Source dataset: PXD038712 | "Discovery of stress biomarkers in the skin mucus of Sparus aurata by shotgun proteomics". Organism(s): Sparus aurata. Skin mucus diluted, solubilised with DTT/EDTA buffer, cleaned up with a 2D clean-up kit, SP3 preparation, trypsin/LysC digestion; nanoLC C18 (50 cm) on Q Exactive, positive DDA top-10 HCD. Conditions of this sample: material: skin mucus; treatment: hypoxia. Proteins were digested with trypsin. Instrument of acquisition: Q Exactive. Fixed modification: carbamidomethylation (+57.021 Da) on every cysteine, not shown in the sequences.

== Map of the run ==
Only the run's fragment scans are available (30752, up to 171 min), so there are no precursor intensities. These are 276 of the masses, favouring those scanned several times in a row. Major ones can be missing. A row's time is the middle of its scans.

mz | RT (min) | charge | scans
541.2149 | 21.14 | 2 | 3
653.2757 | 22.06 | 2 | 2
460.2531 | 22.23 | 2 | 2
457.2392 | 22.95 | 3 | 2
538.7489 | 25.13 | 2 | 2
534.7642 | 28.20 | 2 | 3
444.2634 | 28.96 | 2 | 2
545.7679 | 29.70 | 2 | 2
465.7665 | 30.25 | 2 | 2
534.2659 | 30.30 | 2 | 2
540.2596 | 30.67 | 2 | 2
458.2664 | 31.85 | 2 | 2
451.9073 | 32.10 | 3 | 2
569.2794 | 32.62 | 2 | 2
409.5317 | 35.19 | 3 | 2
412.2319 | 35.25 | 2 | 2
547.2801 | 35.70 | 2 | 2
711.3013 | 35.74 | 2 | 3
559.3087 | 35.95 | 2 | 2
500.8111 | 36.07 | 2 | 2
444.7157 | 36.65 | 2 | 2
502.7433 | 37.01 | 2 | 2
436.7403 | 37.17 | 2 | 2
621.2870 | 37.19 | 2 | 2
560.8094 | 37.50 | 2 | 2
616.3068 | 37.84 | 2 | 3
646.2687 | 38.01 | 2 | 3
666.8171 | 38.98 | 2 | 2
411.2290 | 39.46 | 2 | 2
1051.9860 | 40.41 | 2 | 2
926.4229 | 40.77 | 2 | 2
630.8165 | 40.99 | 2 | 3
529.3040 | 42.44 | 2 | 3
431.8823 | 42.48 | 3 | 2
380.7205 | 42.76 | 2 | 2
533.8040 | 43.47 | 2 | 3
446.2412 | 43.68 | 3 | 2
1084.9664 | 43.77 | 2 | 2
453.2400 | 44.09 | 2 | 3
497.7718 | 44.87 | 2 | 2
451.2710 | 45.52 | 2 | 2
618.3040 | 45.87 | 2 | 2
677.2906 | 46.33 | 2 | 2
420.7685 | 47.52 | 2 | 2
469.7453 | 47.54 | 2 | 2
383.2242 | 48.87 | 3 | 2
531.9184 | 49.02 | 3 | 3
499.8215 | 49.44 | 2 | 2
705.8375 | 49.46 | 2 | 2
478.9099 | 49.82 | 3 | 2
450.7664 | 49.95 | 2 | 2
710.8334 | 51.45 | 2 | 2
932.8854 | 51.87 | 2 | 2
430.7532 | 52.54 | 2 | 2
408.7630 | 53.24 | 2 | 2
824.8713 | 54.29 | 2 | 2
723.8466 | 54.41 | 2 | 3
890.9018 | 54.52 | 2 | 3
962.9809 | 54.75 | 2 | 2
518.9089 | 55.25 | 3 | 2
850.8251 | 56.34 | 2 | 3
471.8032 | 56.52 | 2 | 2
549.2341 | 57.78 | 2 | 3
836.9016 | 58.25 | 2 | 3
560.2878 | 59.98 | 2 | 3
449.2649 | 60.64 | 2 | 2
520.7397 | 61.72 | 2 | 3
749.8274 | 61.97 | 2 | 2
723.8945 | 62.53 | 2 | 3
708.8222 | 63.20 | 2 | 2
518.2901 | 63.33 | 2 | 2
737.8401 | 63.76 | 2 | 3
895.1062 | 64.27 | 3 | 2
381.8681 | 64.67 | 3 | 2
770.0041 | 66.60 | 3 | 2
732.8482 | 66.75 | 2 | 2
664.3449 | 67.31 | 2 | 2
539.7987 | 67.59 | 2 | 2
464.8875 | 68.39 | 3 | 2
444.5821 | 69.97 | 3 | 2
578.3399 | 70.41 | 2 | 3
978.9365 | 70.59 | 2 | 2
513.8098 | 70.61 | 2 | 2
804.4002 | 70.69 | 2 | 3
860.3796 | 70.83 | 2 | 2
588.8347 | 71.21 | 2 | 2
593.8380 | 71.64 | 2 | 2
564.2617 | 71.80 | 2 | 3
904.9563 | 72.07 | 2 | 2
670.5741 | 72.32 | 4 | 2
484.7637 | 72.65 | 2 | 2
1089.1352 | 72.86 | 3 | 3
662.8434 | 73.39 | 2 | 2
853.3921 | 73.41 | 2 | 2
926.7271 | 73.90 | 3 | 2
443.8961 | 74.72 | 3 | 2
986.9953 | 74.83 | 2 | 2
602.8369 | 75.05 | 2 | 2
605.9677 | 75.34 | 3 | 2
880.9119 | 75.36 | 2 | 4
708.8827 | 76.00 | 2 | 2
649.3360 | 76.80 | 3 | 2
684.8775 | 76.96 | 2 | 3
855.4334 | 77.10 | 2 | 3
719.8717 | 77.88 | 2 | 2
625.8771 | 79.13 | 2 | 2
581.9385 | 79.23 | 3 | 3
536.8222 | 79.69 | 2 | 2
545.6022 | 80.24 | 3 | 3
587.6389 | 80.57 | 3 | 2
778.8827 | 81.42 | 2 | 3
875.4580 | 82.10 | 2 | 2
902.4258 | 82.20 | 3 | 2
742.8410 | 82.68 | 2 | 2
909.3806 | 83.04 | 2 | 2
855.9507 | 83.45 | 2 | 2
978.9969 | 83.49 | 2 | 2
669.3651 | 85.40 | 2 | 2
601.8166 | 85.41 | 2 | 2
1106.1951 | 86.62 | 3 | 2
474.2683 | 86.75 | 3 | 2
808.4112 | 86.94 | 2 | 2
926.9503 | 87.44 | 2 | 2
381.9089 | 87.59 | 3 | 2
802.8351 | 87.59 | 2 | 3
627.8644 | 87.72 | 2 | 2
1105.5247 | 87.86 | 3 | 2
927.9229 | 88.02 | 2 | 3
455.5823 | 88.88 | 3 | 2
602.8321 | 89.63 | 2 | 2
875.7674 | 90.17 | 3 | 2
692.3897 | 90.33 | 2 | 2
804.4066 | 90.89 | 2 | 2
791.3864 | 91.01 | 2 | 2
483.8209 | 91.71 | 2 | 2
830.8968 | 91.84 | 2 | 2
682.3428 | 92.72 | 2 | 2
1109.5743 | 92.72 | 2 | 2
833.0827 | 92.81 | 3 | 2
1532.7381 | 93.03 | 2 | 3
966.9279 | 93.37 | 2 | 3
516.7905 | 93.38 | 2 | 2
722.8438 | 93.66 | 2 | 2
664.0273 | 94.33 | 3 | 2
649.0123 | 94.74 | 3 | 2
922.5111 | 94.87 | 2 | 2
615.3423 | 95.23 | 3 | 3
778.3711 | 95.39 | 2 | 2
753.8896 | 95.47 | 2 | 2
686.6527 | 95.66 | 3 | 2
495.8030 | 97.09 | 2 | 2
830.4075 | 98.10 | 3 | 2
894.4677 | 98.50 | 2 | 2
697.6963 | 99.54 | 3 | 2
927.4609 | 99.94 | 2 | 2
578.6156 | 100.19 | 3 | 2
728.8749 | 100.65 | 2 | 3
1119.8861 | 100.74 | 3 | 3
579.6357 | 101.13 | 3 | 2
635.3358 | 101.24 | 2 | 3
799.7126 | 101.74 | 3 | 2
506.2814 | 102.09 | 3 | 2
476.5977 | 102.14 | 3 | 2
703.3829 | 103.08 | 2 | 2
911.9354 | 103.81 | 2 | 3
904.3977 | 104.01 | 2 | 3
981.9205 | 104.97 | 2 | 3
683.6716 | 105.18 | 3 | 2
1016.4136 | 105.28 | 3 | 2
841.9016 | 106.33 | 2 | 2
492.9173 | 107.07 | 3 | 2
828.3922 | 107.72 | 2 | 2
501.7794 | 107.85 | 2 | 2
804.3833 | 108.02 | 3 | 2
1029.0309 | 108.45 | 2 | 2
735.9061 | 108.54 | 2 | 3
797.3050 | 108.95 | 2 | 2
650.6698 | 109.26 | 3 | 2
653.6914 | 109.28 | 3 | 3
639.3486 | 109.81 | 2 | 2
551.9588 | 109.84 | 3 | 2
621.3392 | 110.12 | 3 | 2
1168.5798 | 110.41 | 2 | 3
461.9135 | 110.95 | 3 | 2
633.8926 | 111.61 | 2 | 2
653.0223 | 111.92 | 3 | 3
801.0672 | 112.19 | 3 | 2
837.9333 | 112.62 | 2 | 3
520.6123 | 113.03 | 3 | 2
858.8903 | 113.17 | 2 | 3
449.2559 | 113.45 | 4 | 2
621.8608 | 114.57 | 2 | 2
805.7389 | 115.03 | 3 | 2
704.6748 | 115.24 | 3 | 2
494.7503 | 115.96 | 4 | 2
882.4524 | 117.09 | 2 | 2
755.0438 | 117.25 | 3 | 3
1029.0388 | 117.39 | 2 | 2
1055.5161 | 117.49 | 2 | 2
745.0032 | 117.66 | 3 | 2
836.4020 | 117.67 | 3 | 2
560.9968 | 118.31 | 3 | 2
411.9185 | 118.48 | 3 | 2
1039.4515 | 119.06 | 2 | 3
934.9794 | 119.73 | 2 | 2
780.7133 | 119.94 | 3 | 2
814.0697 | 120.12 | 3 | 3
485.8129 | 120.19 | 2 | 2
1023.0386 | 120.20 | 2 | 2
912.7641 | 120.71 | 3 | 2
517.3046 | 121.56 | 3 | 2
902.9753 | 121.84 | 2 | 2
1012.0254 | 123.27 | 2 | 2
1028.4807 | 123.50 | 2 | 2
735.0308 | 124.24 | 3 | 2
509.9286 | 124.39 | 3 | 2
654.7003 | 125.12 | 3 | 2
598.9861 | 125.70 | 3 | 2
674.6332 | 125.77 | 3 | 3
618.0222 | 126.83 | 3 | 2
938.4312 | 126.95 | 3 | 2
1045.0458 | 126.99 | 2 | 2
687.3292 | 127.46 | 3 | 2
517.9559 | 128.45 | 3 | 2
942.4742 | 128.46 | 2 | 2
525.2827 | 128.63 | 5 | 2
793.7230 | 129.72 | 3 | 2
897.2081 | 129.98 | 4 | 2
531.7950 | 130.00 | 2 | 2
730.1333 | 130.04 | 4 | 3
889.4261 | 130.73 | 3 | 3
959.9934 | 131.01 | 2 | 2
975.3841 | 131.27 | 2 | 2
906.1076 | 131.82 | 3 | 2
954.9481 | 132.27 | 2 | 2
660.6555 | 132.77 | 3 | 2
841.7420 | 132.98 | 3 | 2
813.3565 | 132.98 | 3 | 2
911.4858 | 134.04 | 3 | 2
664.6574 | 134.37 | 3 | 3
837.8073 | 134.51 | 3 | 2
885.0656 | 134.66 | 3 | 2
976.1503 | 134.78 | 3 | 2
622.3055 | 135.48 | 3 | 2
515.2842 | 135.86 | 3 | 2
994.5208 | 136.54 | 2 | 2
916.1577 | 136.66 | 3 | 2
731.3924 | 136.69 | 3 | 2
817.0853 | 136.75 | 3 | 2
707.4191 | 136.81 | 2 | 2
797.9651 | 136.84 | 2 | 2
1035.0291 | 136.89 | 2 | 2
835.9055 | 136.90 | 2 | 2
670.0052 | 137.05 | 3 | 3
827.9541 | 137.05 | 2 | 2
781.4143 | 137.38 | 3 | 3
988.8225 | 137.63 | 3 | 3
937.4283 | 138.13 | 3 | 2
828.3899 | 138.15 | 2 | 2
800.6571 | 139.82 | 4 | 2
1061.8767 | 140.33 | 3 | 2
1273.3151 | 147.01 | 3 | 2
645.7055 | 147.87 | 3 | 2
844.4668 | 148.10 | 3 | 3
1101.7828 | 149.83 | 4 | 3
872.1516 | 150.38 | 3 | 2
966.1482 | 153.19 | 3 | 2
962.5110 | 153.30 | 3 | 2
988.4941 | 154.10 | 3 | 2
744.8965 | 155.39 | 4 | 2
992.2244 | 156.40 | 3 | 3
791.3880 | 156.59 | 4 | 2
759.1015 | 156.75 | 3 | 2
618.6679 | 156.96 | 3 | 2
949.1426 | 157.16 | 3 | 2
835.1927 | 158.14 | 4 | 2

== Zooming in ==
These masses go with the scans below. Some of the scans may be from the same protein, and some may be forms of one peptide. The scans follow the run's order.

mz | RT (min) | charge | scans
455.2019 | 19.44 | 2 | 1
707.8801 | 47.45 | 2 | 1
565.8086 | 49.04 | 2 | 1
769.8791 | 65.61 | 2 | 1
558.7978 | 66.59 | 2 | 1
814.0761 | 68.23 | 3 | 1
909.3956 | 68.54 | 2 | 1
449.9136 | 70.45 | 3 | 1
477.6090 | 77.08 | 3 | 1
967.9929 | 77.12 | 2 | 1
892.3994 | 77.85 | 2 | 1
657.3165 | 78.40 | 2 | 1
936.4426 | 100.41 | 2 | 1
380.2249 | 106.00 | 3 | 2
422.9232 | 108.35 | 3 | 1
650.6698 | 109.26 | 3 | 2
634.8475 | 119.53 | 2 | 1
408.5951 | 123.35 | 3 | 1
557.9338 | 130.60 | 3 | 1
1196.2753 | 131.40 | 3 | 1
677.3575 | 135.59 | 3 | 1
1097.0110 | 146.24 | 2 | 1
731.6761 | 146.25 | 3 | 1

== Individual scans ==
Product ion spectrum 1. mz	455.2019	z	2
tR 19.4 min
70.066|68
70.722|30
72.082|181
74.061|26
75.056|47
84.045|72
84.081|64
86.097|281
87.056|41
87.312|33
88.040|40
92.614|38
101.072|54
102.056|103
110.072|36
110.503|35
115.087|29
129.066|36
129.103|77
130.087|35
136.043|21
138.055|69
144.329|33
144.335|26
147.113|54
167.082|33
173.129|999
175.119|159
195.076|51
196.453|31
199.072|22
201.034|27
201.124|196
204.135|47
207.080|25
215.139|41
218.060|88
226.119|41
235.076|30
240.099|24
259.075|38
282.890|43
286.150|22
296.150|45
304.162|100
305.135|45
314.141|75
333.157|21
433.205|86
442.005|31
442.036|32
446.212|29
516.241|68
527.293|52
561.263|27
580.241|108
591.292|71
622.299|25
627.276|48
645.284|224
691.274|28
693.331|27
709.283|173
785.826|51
Fragment matches: 173.129: a2, 86.097: immonium L/I, 645.284: y5-64, 201.124: b2, 709.283: y5, 175.119: y1, 580.241: y4, 102.056: immonium E, 304.162: y2, 433.205: y3, 84.045: immonium E-18, 516.241: y4-64, 691.274: y5-18, 286.150: y2-18
First choice: SLEM(+15.99)EER [99%]

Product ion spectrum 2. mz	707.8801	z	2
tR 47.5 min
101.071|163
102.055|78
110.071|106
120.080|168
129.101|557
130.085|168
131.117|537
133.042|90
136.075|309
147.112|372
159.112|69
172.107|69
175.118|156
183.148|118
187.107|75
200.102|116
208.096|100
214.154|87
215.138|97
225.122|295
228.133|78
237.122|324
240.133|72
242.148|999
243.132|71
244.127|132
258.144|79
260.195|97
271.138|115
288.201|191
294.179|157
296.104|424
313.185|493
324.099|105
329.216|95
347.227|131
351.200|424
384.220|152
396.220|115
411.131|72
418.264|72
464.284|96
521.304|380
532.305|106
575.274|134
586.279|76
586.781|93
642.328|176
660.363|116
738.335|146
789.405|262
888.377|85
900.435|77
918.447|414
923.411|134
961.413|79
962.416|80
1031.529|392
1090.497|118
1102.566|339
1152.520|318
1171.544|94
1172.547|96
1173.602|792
Fragment matches: 242.148: b2, 1173.602: y11, 129.101: y1-18, 313.185: b3, 918.447: y8, 1031.529: y9, 147.112: y1, 1102.566: y10, 225.122: b2-17, 789.405: y7, 642.328: y12-18^2, 130.085: y1-17, 101.071: immonium Q, 384.220: b4, 347.227: y3, 660.363: y6, 200.102: int. QA, 271.138: int. QAA, 532.305: y5, 215.138: int. LE-28, 260.195: y2, 329.216: y3-18, 214.154: a2, 102.055: immonium E, 900.435: y8-18, 418.264: y4, 243.132: int. LE, 172.107: int. QA-28
First choice: IQAALEEQNASLK [99%]

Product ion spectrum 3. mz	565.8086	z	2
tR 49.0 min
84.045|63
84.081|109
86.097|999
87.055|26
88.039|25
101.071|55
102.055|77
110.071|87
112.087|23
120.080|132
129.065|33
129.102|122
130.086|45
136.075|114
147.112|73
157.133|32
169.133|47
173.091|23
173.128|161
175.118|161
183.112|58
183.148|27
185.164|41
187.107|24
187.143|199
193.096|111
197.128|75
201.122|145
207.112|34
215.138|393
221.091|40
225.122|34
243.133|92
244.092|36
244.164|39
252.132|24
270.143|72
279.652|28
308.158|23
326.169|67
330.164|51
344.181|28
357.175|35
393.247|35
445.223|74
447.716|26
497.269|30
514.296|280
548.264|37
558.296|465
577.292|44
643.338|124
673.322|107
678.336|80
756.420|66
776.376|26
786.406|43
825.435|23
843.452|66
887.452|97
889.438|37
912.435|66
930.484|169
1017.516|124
Fragment matches: 86.097: immonium L/I, 215.138: int. LE-28, 514.296: y4, 930.484: y8, 175.118: y1, 173.128: a2, 201.122: b2, 643.338: y5, 1017.516: y9, 243.133: int. LE, 102.055: immonium E, 270.143: b3-18, 756.420: y6, 843.452: y7, 84.045: immonium E-18, 183.112: b2-18, 330.164: int. SLE, 357.175: b4-18, 225.122: int. LE-18, 497.269: y4-17, 112.087: immonium R-17, 825.435: y7-18
First choice: ISSSLEPIER [99%]

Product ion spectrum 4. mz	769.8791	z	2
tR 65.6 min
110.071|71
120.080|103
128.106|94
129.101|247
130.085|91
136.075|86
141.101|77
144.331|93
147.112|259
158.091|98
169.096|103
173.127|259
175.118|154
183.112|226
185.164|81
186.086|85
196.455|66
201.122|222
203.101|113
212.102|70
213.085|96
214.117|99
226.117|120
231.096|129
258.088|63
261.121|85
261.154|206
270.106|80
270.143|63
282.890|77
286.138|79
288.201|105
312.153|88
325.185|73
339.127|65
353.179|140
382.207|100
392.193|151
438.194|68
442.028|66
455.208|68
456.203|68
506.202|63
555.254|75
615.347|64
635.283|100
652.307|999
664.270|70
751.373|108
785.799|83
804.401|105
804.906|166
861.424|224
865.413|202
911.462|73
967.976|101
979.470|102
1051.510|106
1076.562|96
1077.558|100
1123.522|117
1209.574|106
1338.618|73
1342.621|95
Fragment matches: 652.307: y5, 147.112: y1, 173.127: a2, 129.101: y1-18, 183.112: b2-18, 201.122: b2, 261.154: y2, 865.413: y7, 392.193: y3, 231.096: int. TE, 203.101: int. TE-28, 751.373: y6, 1051.510: y9, 1209.574: y11, 635.283: y5-17, 214.117: int. VN, 213.085: int. TE-18, 130.085: y1-17, 312.153: b3-18, 136.075: immonium Y, 261.121: int. PY, 555.254: y4, 1338.618: y12, 506.202: int. PYMN
First choice: VTEGTSVNVPYMNK [99%]

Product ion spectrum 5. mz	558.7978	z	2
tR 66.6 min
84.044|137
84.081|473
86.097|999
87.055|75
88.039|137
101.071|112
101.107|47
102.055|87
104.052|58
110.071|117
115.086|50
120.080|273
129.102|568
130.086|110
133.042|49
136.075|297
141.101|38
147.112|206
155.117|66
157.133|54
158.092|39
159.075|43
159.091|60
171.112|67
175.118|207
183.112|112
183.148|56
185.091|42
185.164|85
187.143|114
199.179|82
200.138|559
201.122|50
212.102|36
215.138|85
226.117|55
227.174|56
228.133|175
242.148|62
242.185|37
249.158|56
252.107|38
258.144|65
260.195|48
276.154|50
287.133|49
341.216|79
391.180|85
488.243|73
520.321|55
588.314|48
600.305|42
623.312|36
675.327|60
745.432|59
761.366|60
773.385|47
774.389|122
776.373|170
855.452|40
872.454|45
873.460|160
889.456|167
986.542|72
Fragment matches: 86.097: immonium L/I, 129.102: y1-18, 200.138: a2, 84.081: immonium K-17, 147.112: y1, 228.133: b2, 776.373: y7, 889.456: y8, 88.039: immonium D, 84.044: immonium E-18, 130.086: y1-17, 102.055: immonium E, 391.180: y3, 341.216: b3, 87.055: a1, 258.144: y2-18, 675.327: y6, 276.154: y2, 287.133: int. TNA, 101.107: immonium K
First choice: NLLTNAVDEK [99%]

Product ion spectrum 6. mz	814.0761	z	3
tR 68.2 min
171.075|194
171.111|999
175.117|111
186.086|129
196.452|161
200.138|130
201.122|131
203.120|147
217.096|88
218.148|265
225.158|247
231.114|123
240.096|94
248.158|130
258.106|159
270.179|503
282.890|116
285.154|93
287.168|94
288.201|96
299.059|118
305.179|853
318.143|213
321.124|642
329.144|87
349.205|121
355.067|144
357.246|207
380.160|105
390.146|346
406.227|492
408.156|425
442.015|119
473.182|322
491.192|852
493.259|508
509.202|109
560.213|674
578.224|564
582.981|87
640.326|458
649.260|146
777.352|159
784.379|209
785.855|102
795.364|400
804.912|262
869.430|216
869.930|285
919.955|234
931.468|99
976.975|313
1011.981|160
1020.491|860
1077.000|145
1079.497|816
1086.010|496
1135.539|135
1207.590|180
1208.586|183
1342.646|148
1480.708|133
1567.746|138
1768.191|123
Fragment matches: 171.111: b2, 1020.491: y21^2, 1079.497: y11, 270.179: b3, 1086.010: y22^2, 976.975: y20^2, 869.930: y18^2 M+1, 919.955: y19^2, 869.430: y18^2, 318.143: int. VMS, 784.379: y16^2, 1208.586: y12 M+1, 1207.590: y12, 1011.981: y21-17^2, 1077.000: y22-18^2, 1567.746: y16, 1135.539: y23^2, 1480.708: y15, 248.158: y2, 349.205: y3
First choice: VAVMSNTGLSSSVKPEMASGSATTK [99%]

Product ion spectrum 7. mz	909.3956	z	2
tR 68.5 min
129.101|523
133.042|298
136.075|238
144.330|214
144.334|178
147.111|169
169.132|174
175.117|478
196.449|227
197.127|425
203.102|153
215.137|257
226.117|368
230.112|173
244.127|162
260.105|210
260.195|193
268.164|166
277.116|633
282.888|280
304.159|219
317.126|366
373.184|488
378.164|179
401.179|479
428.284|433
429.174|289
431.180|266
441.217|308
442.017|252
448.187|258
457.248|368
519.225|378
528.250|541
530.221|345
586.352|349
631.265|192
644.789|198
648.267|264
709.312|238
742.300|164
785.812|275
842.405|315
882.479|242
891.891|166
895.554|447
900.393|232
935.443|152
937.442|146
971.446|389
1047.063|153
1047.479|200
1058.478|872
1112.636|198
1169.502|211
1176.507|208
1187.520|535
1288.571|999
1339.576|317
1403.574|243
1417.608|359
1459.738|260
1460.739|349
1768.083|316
Fragment matches: 1288.571: y11, 1058.478: y9, 528.250: y4, 1187.520: y10, 373.184: a4, 401.179: b4, 175.117: y1, 971.446: y8, 226.117: a3, 1417.608: y12, 530.221: b5, 842.405: y7, 441.217: y3, 709.312: y12^2, 900.393: prec-18^2, 304.159: y2, 1169.502: y10-18, 644.789: y11^2, 631.265: b6, 378.164: int. FET, 742.300: b7-18
First choice: (-17.03)-QAAFETESENSLSHER [90%]

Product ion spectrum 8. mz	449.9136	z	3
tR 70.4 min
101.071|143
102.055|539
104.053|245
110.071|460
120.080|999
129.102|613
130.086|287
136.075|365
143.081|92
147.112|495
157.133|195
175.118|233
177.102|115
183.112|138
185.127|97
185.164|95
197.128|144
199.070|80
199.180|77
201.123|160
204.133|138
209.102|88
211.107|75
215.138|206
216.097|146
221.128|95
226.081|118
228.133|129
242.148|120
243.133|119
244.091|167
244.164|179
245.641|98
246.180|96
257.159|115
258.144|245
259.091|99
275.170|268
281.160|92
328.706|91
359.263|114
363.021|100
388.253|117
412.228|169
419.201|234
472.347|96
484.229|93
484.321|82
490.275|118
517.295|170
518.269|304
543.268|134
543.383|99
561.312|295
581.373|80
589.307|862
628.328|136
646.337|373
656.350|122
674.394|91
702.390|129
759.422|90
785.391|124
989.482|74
Fragment matches: 120.080: immonium F, 589.307: b5, 129.102: y1-18, 102.055: immonium E, 147.112: y1, 646.337: y5, 518.269: b4, 561.312: a5, 130.086: y1-17, 275.170: y2, 258.144: y2-17, 419.201: b3, 517.295: y4, 101.071: immonium Q, 628.328: y5-18, 702.390: b6, 490.275: a4, 388.253: y3, 257.159: y2-18, 674.394: a6, 759.422: y6
First choice: FRDVAIEELQK [99%]
Looks chimeric with: INEGFELMHAGK, 3+, precursor 449.22. Ions: 204.133: y2, 228.133: b2, 412.228: y4, 543.268: y5, 656.350: y6, 785.391: y7, 989.482: y9

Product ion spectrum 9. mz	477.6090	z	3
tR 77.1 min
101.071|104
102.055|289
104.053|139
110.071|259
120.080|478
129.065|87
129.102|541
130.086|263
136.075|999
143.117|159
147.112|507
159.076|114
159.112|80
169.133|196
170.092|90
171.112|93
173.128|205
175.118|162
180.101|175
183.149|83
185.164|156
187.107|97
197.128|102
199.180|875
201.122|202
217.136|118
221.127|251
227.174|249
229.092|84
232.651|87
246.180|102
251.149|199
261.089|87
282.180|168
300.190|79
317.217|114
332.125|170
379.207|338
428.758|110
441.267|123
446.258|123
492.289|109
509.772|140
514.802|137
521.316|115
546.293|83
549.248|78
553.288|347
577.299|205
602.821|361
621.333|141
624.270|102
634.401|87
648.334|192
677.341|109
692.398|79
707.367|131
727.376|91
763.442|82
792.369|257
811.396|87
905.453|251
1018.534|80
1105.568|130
Fragment matches: 199.180: a2, 129.102: y1-18, 147.112: y1, 602.821: y11^2, 553.288: y10^2, 102.055: immonium E, 130.086: y1-17, 792.369: y7, 905.453: y8, 227.174: b2, 201.122: y2-17, 282.180: int. IVS-18, 509.772: y9^2, 1105.568: y10, 677.341: y6, 1018.534: y9, 300.190: int. IVS, 549.248: y5
First choice: LIVSLLDKDESAK [99%]
Looks chimeric with: IHQIEYAMEAVK, 3+, precursor 477.92. Ions: 246.180: y2, 251.149: b2, 317.217: y3, 379.207: b3, 446.258: y4, 492.289: b4, 577.299: y5, 621.333: b5, 648.334: y6, 811.396: y7

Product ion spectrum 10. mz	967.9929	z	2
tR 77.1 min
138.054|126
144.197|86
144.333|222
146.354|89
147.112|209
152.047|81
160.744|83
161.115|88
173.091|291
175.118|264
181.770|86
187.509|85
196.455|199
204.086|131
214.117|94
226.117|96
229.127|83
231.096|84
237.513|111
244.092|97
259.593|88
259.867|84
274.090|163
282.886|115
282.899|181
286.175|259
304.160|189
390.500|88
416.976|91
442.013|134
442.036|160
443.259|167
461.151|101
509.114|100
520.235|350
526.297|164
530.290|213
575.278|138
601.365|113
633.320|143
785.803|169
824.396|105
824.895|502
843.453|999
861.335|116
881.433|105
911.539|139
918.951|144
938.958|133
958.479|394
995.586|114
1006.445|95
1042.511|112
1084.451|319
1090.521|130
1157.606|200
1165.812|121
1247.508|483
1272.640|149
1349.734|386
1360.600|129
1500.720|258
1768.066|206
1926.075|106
Fragment matches: no assignments
First choice: no confident match

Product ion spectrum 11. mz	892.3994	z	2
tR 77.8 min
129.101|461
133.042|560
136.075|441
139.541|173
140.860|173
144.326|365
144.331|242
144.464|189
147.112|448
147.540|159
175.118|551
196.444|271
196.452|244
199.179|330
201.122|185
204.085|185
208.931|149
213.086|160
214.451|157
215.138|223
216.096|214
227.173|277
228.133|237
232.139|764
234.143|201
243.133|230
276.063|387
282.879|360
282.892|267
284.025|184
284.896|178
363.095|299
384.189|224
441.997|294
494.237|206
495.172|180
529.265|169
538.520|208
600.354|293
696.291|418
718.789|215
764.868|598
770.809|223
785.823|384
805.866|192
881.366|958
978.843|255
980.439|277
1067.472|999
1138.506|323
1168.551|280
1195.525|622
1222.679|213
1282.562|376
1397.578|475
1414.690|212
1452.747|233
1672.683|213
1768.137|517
Fragment matches: 1067.472: y10, 881.366: y8, 232.139: y2, 1195.525: y12, 133.042: immonium C(cam), 175.118: y1, 1397.578: y14, 696.291: y6, 1282.562: y13, 199.179: a2, 1138.506: y11, 363.095: int. CDS, 227.173: b2, 980.439: y9, 770.809: y15-17^2, 216.096: int. SGA, 494.237: y4
First choice: LLCDSGASVNASDFDGR [99%]

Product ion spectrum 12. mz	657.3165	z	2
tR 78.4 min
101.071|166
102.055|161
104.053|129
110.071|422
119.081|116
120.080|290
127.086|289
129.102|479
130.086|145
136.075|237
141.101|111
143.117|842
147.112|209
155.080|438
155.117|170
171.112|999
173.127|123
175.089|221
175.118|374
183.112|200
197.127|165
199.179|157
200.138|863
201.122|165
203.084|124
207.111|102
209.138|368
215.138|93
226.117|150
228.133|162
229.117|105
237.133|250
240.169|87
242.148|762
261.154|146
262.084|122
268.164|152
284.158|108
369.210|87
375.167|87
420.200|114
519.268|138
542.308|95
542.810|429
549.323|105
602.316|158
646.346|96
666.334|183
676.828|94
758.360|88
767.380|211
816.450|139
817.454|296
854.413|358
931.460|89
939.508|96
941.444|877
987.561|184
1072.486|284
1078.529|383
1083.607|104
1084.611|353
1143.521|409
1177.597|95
Fragment matches: 171.112: b2, 941.444: y8, 143.117: a2, 242.148: b3, 1143.521: y10, 175.118: y1, 854.413: y7, 120.080: immonium F, 1072.486: y9, 767.380: y6, 666.334: y5, 519.268: y4, 104.053: immonium M, 420.200: y3
First choice: AVAMSSTFVNMR [90%]

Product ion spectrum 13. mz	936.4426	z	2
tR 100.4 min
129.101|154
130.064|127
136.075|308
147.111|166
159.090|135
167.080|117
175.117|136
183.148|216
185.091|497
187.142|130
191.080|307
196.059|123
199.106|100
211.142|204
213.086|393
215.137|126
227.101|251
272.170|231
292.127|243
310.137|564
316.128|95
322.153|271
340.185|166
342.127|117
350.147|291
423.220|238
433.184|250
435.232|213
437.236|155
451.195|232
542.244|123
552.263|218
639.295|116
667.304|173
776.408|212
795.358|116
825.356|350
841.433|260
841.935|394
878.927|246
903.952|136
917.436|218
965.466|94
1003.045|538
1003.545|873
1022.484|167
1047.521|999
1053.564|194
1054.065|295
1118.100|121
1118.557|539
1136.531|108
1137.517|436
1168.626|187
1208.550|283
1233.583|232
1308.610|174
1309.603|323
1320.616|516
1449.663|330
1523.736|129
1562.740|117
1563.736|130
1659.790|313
Fragment matches: 1047.521: y9, 310.137: b3, 1118.557: y10, 1320.616: y12, 185.091: a2, 213.086: b2, 825.356: b8, 1449.663: y13, 1659.790: y15, 136.075: immonium Y, 878.927: y16^2, 292.127: b3-18, 423.220: b4, 1233.583: y11, 272.170: y2, 552.263: b5, 183.148: int. PL-28, 435.232: y3, 776.408: y6, 211.142: int. PL, 340.185: int. PLE, 437.236: int. PPLE, 175.117: y1, 1563.736: y14 M+1, 542.244: int. PLESD, 1562.740: y14, 639.295: b6, 316.128: int. SPM
First choice: DPPLESDAPSSPMIYPR [99%]

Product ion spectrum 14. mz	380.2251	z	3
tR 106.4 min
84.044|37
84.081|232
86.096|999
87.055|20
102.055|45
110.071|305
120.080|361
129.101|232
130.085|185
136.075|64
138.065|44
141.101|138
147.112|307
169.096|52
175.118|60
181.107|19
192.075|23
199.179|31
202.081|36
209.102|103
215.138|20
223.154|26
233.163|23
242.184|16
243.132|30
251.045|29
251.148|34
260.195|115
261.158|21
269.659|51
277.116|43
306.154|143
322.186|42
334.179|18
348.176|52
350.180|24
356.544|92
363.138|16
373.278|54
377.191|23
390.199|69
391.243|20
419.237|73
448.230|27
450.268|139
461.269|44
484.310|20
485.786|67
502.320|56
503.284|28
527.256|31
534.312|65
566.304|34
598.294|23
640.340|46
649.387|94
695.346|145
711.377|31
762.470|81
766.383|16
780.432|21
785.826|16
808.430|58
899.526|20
Fragment matches: 86.096: immonium L/I, 120.080: immonium F, 147.112: y1, 110.071: immonium H, 84.081: immonium K-17, 129.101: y1-18, 130.085: y1-17, 695.346: int. PAHLFE, 306.154: int. PAH, 450.268: y7^2, 141.101: a2, 260.195: y2, 209.102: int. AH, 649.387: y5, 356.544: y9^3, 762.470: y6, 419.237: int. PAHL, 390.199: int. LFE, 485.786: y8^2, 534.312: y9^2, 502.320: y4, 373.278: y3, 169.096: b2, 102.055: immonium E, 277.116: int. FE, 322.186: int. AHL, 84.044: immonium E-18, 251.148: int. HL, 566.304: int. PAHLF, 527.256: int. HLFE, 243.132: int. EI, 503.284: int. LFEI, 223.154: int. HL-28, 377.191: b4, 233.163: int. LF-28, 261.158: int. LF, 215.138: int. EI-28, 484.310: y4-18, 899.526: y7, 181.107: int. AH-28, 766.383: b7, 242.184: y2-18
First choice: APAHLFEIIK [99%]

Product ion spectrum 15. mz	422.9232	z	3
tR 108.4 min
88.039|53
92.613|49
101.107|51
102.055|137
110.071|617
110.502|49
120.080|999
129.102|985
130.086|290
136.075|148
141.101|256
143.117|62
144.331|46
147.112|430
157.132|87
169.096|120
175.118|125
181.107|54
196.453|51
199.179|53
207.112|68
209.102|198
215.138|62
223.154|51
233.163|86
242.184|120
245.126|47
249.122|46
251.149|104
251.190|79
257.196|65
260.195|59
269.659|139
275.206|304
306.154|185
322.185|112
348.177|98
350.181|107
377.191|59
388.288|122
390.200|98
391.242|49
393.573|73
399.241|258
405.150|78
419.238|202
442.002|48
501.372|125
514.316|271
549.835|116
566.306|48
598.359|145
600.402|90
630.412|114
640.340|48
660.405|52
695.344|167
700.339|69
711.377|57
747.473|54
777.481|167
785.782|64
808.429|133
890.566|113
Relative to scan 14, the neutral mass is about 128.09 Da heavier. Shared peaks include scan 14's b2, b4 and y1. Moved by the same mass: scan 14's y2 to 388.288 (y3 here), y3 to 501.372 (y4 here), y4 to 630.412 (y5 here), y5 to 777.481 (y6 here), y6 to 890.566 (y7 here).
Fragment matches: 120.080: immonium F, 129.102: y1-18, 110.071: immonium H, 147.112: y1, 275.206: y2, 130.086: y1-17, 514.316: y8^2, 399.241: y10^3, 141.101: a2, 419.238: int. PAHL, 209.102: int. AH, 306.154: int. PAH, 777.481: y6, 695.344: int. PAHLFE, 598.359: y10^2, 102.055: immonium E, 501.372: y4, 388.288: y3, 169.096: b2, 242.184: int. IK, 549.835: y9^2, 630.412: y5, 890.566: y7, 322.185: int. AHL, 251.149: int. HL, 390.200: int. LFE, 251.190: y4^2, 257.196: y2-18, 377.191: b4, 181.107: int. AH-28, 101.107: immonium K, 223.154: int. HL-28, 566.306: int. PAHLF
First choice: APAHLFEIIKK [99%]

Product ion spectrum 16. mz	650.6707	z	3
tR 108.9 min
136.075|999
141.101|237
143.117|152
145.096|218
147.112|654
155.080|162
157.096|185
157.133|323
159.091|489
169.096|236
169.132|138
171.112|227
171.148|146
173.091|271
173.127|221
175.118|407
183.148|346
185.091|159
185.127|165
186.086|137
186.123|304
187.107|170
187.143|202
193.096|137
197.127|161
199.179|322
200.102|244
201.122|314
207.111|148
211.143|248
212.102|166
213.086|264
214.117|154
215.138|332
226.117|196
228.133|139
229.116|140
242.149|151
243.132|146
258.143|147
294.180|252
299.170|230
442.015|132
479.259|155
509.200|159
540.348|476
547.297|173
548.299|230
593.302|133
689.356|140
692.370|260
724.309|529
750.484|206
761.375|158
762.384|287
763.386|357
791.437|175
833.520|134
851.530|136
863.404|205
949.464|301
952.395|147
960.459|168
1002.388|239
Fragment matches: 136.075: immonium Y, 147.112: y1, 724.309: y6, 540.348: b5, 299.170: int. QGL, 750.484: b7, 952.395: y8, 851.530: b8, 833.520: b8-18
First choice: KQGLLPLTFNNPSDYDK [90%]

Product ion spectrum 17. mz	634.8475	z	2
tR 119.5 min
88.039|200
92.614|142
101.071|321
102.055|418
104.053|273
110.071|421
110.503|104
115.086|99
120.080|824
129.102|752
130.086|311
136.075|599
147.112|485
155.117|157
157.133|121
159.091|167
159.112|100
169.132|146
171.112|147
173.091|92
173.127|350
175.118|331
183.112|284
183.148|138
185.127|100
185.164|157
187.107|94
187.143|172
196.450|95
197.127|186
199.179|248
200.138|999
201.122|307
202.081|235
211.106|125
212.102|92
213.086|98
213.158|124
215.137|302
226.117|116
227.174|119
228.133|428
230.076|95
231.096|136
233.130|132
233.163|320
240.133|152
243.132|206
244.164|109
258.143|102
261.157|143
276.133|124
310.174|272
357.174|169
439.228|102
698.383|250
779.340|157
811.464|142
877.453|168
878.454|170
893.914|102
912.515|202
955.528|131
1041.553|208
Fragment matches: 200.138: a2, 120.080: immonium F, 129.102: y1-18, 136.075: immonium Y, 147.112: y1, 228.133: b2, 102.055: immonium E, 130.086: y1-17, 310.174: y2, 698.383: y6, 1041.553: y9, 912.515: y8, 357.174: b3, 811.464: y7, 211.106: b2-17, 276.133: int. GFA
First choice: NLETIGFAIYK [99%]

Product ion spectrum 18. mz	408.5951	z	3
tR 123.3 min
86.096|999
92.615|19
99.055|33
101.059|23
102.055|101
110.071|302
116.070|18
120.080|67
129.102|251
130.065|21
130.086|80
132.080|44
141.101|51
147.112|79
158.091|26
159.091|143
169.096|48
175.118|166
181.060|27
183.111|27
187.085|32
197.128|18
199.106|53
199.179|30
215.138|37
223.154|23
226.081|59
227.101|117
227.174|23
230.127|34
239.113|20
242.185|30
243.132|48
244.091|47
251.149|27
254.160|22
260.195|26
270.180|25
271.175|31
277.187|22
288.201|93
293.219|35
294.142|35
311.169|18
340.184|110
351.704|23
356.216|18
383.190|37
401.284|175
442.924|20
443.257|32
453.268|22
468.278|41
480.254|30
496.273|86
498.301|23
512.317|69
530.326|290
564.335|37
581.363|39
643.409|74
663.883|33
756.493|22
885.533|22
Fragment matches: 86.096: immonium L/I, 530.326: y4, 401.284: y3, 175.118: y1, 227.101: int. PE, 340.184: int. PEL, 102.055: immonium E, 288.201: y2, 643.409: y5, 512.317: y4-18, 199.106: int. PE-28, 243.132: int. EL, 468.278: b4, 581.363: b5, 564.335: b5-17, 215.138: int. EL-28, 271.175: y2-17, 242.185: b2, 199.179: int. LL-28, 158.091: y1-17, 227.174: int. LL, 756.493: y6, 453.268: int. PELL, 885.533: y7, 356.216: int. ELL
First choice: LKPELLELIR [99%]

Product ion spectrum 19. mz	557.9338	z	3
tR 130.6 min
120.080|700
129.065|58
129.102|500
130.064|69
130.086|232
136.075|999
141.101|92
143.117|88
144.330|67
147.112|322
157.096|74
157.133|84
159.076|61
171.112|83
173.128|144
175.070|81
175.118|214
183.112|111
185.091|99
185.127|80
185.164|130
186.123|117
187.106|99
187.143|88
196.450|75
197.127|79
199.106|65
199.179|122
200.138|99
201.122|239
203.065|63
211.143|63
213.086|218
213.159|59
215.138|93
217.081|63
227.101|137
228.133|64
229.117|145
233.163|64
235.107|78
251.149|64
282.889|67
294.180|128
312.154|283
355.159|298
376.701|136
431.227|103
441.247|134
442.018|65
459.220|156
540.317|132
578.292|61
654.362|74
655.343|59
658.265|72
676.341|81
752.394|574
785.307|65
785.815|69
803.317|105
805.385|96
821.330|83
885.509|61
Fragment matches: 136.075: immonium Y, 120.080: immonium F, 752.394: y6, 129.102: y1-18, 147.112: y1, 355.159: int. PEQ, 312.154: int. VPD, 130.086: y1-17, 213.086: int. PD, 459.220: int. PDVF, 227.101: int. PE, 376.701: y6^2, 441.247: y3, 540.317: y4, 294.180: y2, 803.317: b7-18, 185.091: int. SP, 821.330: b7, 175.070: int. SS, 197.127: int. VP, 157.096: int. SP-28, 658.265: b6, 199.106: int. PE-28, 217.081: b2, 655.343: y5
First choice: ESSPEQYVPDVFFK [99%]

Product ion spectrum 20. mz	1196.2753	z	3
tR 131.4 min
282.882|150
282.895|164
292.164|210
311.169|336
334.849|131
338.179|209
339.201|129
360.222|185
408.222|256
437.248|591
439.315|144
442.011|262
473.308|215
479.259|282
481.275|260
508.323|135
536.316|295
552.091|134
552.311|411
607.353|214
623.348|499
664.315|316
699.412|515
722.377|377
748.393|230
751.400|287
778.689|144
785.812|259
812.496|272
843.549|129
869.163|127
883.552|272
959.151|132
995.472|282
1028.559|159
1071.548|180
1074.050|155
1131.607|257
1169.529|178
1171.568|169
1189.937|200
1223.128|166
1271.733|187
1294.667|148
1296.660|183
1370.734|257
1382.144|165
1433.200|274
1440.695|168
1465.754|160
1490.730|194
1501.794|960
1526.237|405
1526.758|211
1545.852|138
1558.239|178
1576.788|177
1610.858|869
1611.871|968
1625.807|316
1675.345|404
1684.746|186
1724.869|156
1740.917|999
Fragment matches: 1611.871: y16, 437.248: b4, 1526.237: y29^2, 722.377: b7, 664.315: b13^2, 536.316: b5, 995.472: b10, 1433.200: y27^2, 883.552: y9, 473.308: y5, 607.353: b6, 338.179: b3, 1490.730: y28^2, 1271.733: y13, 1684.746: b16, 360.222: y4, 1296.660: y24^2, 1440.695: b14, 1223.128: y23^2, 1074.050: y20^2, 508.323: a5
First choice: HTVVVADTGDFNAIDEYKPQDATTN(+0.98)PSLILAAAK [75%]

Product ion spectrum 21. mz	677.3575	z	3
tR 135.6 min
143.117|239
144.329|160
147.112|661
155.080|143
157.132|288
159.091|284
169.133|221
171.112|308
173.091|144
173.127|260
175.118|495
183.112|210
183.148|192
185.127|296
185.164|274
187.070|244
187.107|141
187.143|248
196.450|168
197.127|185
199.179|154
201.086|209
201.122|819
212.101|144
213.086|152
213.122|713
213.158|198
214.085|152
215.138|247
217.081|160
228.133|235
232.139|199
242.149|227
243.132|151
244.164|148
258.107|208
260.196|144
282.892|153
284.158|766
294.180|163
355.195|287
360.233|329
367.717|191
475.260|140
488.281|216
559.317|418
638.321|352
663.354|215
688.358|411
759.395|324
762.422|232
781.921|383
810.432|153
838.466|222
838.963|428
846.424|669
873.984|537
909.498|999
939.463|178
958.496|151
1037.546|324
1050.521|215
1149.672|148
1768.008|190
Fragment matches: 909.498: b9, 846.424: y8, 175.118: y1, 559.317: y5, 688.358: y6, 1037.546: b11, 759.395: y7, 171.112: b2, 143.117: a2, 762.422: b8, 242.149: b3, 488.281: y4, 1050.521: y10, 663.354: b7
First choice: IGAAHNVVFAGFSAEALAER [90%]

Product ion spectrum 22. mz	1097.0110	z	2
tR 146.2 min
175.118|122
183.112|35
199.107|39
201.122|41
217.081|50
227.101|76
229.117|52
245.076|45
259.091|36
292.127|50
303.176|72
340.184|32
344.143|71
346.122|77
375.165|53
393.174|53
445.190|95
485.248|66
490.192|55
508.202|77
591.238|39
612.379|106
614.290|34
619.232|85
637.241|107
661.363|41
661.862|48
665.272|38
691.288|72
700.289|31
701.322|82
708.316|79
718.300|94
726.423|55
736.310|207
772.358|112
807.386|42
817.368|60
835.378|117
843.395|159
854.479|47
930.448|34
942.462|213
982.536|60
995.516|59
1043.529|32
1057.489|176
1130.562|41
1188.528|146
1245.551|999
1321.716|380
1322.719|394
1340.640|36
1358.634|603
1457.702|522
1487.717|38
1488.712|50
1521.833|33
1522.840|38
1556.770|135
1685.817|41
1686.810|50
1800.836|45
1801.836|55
Fragment matches: 1245.551: y11, 1358.634: y12, 1457.702: y13, 942.462: y8, 736.310: b7, 1057.489: y9, 843.395: y7, 1188.528: y10, 1556.770: y14, 175.118: y1, 835.378: b8, 772.358: y6, 637.241: b6, 445.190: int. TDEV, 718.300: b7-18, 619.232: b6-18, 701.322: y5, 708.316: a7, 508.202: b5, 346.122: int. TDE, 344.143: int. DEV, 485.248: y3, 817.368: b8-18, 1801.836: y16 M+1, 490.192: b5-18, 375.165: b4-18, 393.174: b4, 229.117: int. EV, 217.081: int. TD, 292.127: b3, 1686.810: y15 M+1, 245.076: int. DE, 1800.836: y16, 807.386: a8, 201.122: int. EV-28, 1685.817: y15, 614.290: y4, 930.448: b9-18
First choice: AGYTDEVVIGMDVAASEFYR [99%]
Looks chimeric with: KLDLDNSGSLSVEEFMSLPELQQNPLVQR, 3+, precursor 1096.22. Ions: 303.176: y2, 612.379: y5, 726.423: y6, 854.479: y7, 982.536: y8, 1043.529: b10, 1130.562: b11, 1321.716: y11, 1487.717: b14, 1521.833: y13

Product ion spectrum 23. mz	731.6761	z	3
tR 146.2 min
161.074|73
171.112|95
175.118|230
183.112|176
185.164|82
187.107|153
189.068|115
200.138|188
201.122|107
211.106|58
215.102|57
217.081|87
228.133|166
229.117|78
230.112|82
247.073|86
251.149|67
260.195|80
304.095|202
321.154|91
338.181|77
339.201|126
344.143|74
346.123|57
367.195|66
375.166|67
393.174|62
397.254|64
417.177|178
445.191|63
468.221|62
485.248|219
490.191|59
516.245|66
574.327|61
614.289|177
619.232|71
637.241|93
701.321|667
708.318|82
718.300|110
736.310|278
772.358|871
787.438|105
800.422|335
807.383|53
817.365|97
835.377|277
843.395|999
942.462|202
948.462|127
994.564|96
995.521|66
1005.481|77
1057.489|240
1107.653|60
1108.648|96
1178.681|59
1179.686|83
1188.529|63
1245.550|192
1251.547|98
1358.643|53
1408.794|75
The same neutral mass as scan 22, in a different charge state and at about the same time. Recurring here: scan 22's y5, y6, y7, y8, y9, y10, y11 and y12.
Fragment matches: 843.395: y7, 772.358: y6, 701.321: y5, 736.310: b7, 835.377: b8, 1057.489: y9, 175.118: y1, 485.248: y3, 304.095: int. GMD, 942.462: y8, 1245.550: y11, 417.177: int. IGMD, 614.289: y4, 187.107: int. DV-28, 948.462: b9, 189.068: int. GM, 718.300: b7-18, 201.122: int. EV-28, 1251.547: b12, 817.365: b8-18, 171.112: int. IG, 637.241: b6, 321.154: y2-17, 217.081: int. TD, 247.073: int. MD, 230.112: int. AAS, 708.318: a7, 229.117: int. EV, 338.181: y2, 1005.481: b10, 344.143: int. DEV, 161.074: int. GM-28, 619.232: b6-18, 375.166: b4-18, 1188.529: y10, 445.191: int. TDEV, 468.221: y3-17, 393.174: b4, 490.191: b5-18, 211.106: int. EV-18, 215.102: int. DV, 346.123: int. TDE, 1358.643: y12, 807.383: a8
First choice: AGYTDEVVIGMDVAASEFYR [99%]

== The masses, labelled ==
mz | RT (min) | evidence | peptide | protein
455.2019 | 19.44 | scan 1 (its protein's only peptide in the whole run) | SLEM(+15.99)EER | von Willebrand factor A domain containing 5A (A0A671W9F6) (rests on one peptide)
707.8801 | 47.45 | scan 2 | IQAALEEQNASLK | UACA
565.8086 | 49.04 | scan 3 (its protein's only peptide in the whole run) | ISSSLEPIER | TBK1 (rests on one peptide)
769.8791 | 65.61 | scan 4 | VTEGTSVNVPYMNK | a variant or close relative of Spau-DAA
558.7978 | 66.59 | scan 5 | NLLTNAVDEK | UACA
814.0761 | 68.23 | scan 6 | VAVMSNTGLSSSVKPEMASGSATTK | uevld
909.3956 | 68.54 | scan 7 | (-17.03)-QAAFETESENSLSHER | ELMO3
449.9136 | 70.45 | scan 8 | FRDVAIEELQK | uevld
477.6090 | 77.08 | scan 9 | LIVSLLDKDESAK | calpain-2 (A0A671YQ70)
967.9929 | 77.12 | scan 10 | unlabelled | -
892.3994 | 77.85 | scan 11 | LLCDSGASVNASDFDGR | UACA
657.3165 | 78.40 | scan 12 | AVAMSSTFVNMR | calpain-2 (A0A671YQ70)
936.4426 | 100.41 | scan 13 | DPPLESDAPSSPMIYPR | a variant or close relative of Spau-DAA
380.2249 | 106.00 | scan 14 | APAHLFEIIK | calpain-2 (A0A671YQ70)
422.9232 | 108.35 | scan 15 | APAHLFEIIKK | calpain-2 (A0A671YQ70)
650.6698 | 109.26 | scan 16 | KQGLLPLTFNNPSDYDK | ACO2
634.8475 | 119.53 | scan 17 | NLETIGFAIYK | calpain-2 (A0A671YQ70)
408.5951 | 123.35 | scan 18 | LKPELLELIR | ELMO3
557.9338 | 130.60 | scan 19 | ESSPEQYVPDVFFK | NPLOC4
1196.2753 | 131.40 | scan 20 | HTVVVADTGDFNAIDEYKPQDATTN(+0.98)PSLILAAAK (uncertain) | TALDO1, if the peptide is right
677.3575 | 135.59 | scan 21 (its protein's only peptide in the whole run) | IGAAHNVVFAGFSAEALAER | acss1 (rests on one peptide)
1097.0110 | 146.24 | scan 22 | AGYTDEVVIGMDVAASEFYR | eno1b
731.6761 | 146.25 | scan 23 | AGYTDEVVIGMDVAASEFYR | eno1b

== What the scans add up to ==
- Scans 2, 5 and 11: 3 peptides of Uveal autoantigen with coiled-coil domains and ankyrin repeats (UACA, A0A671TN14). These scans cover residues 167-183, 634-643 and 686-698 of its 1409 residues.
- Scans 4 and 13: 2 peptides of MHC class II alpha antigen (Spau-DAA, Q4U1C0) or of its close relatives.
- Scans 6 and 8: 2 peptides of Ubiquitin-conjugating enzyme E2 variant 3-like (uevld, A0A671XVE8). These scans cover residues 17-27 and 346-370 of its 470 residues.
- Scans 7 and 18: 2 peptides of Engulfment and cell motility 3 (ELMO3, A0A671UVL0). These scans cover residues 317-332 and 525-534 of its 715 residues.
- Scans 9, 12, 14, 15 and 17: 5 peptides of calpain-2 (LOC115597148, A0A671YQ70). These scans cover residues 220-230, 425-435, 455-466 and 576-588 of its 705 residues.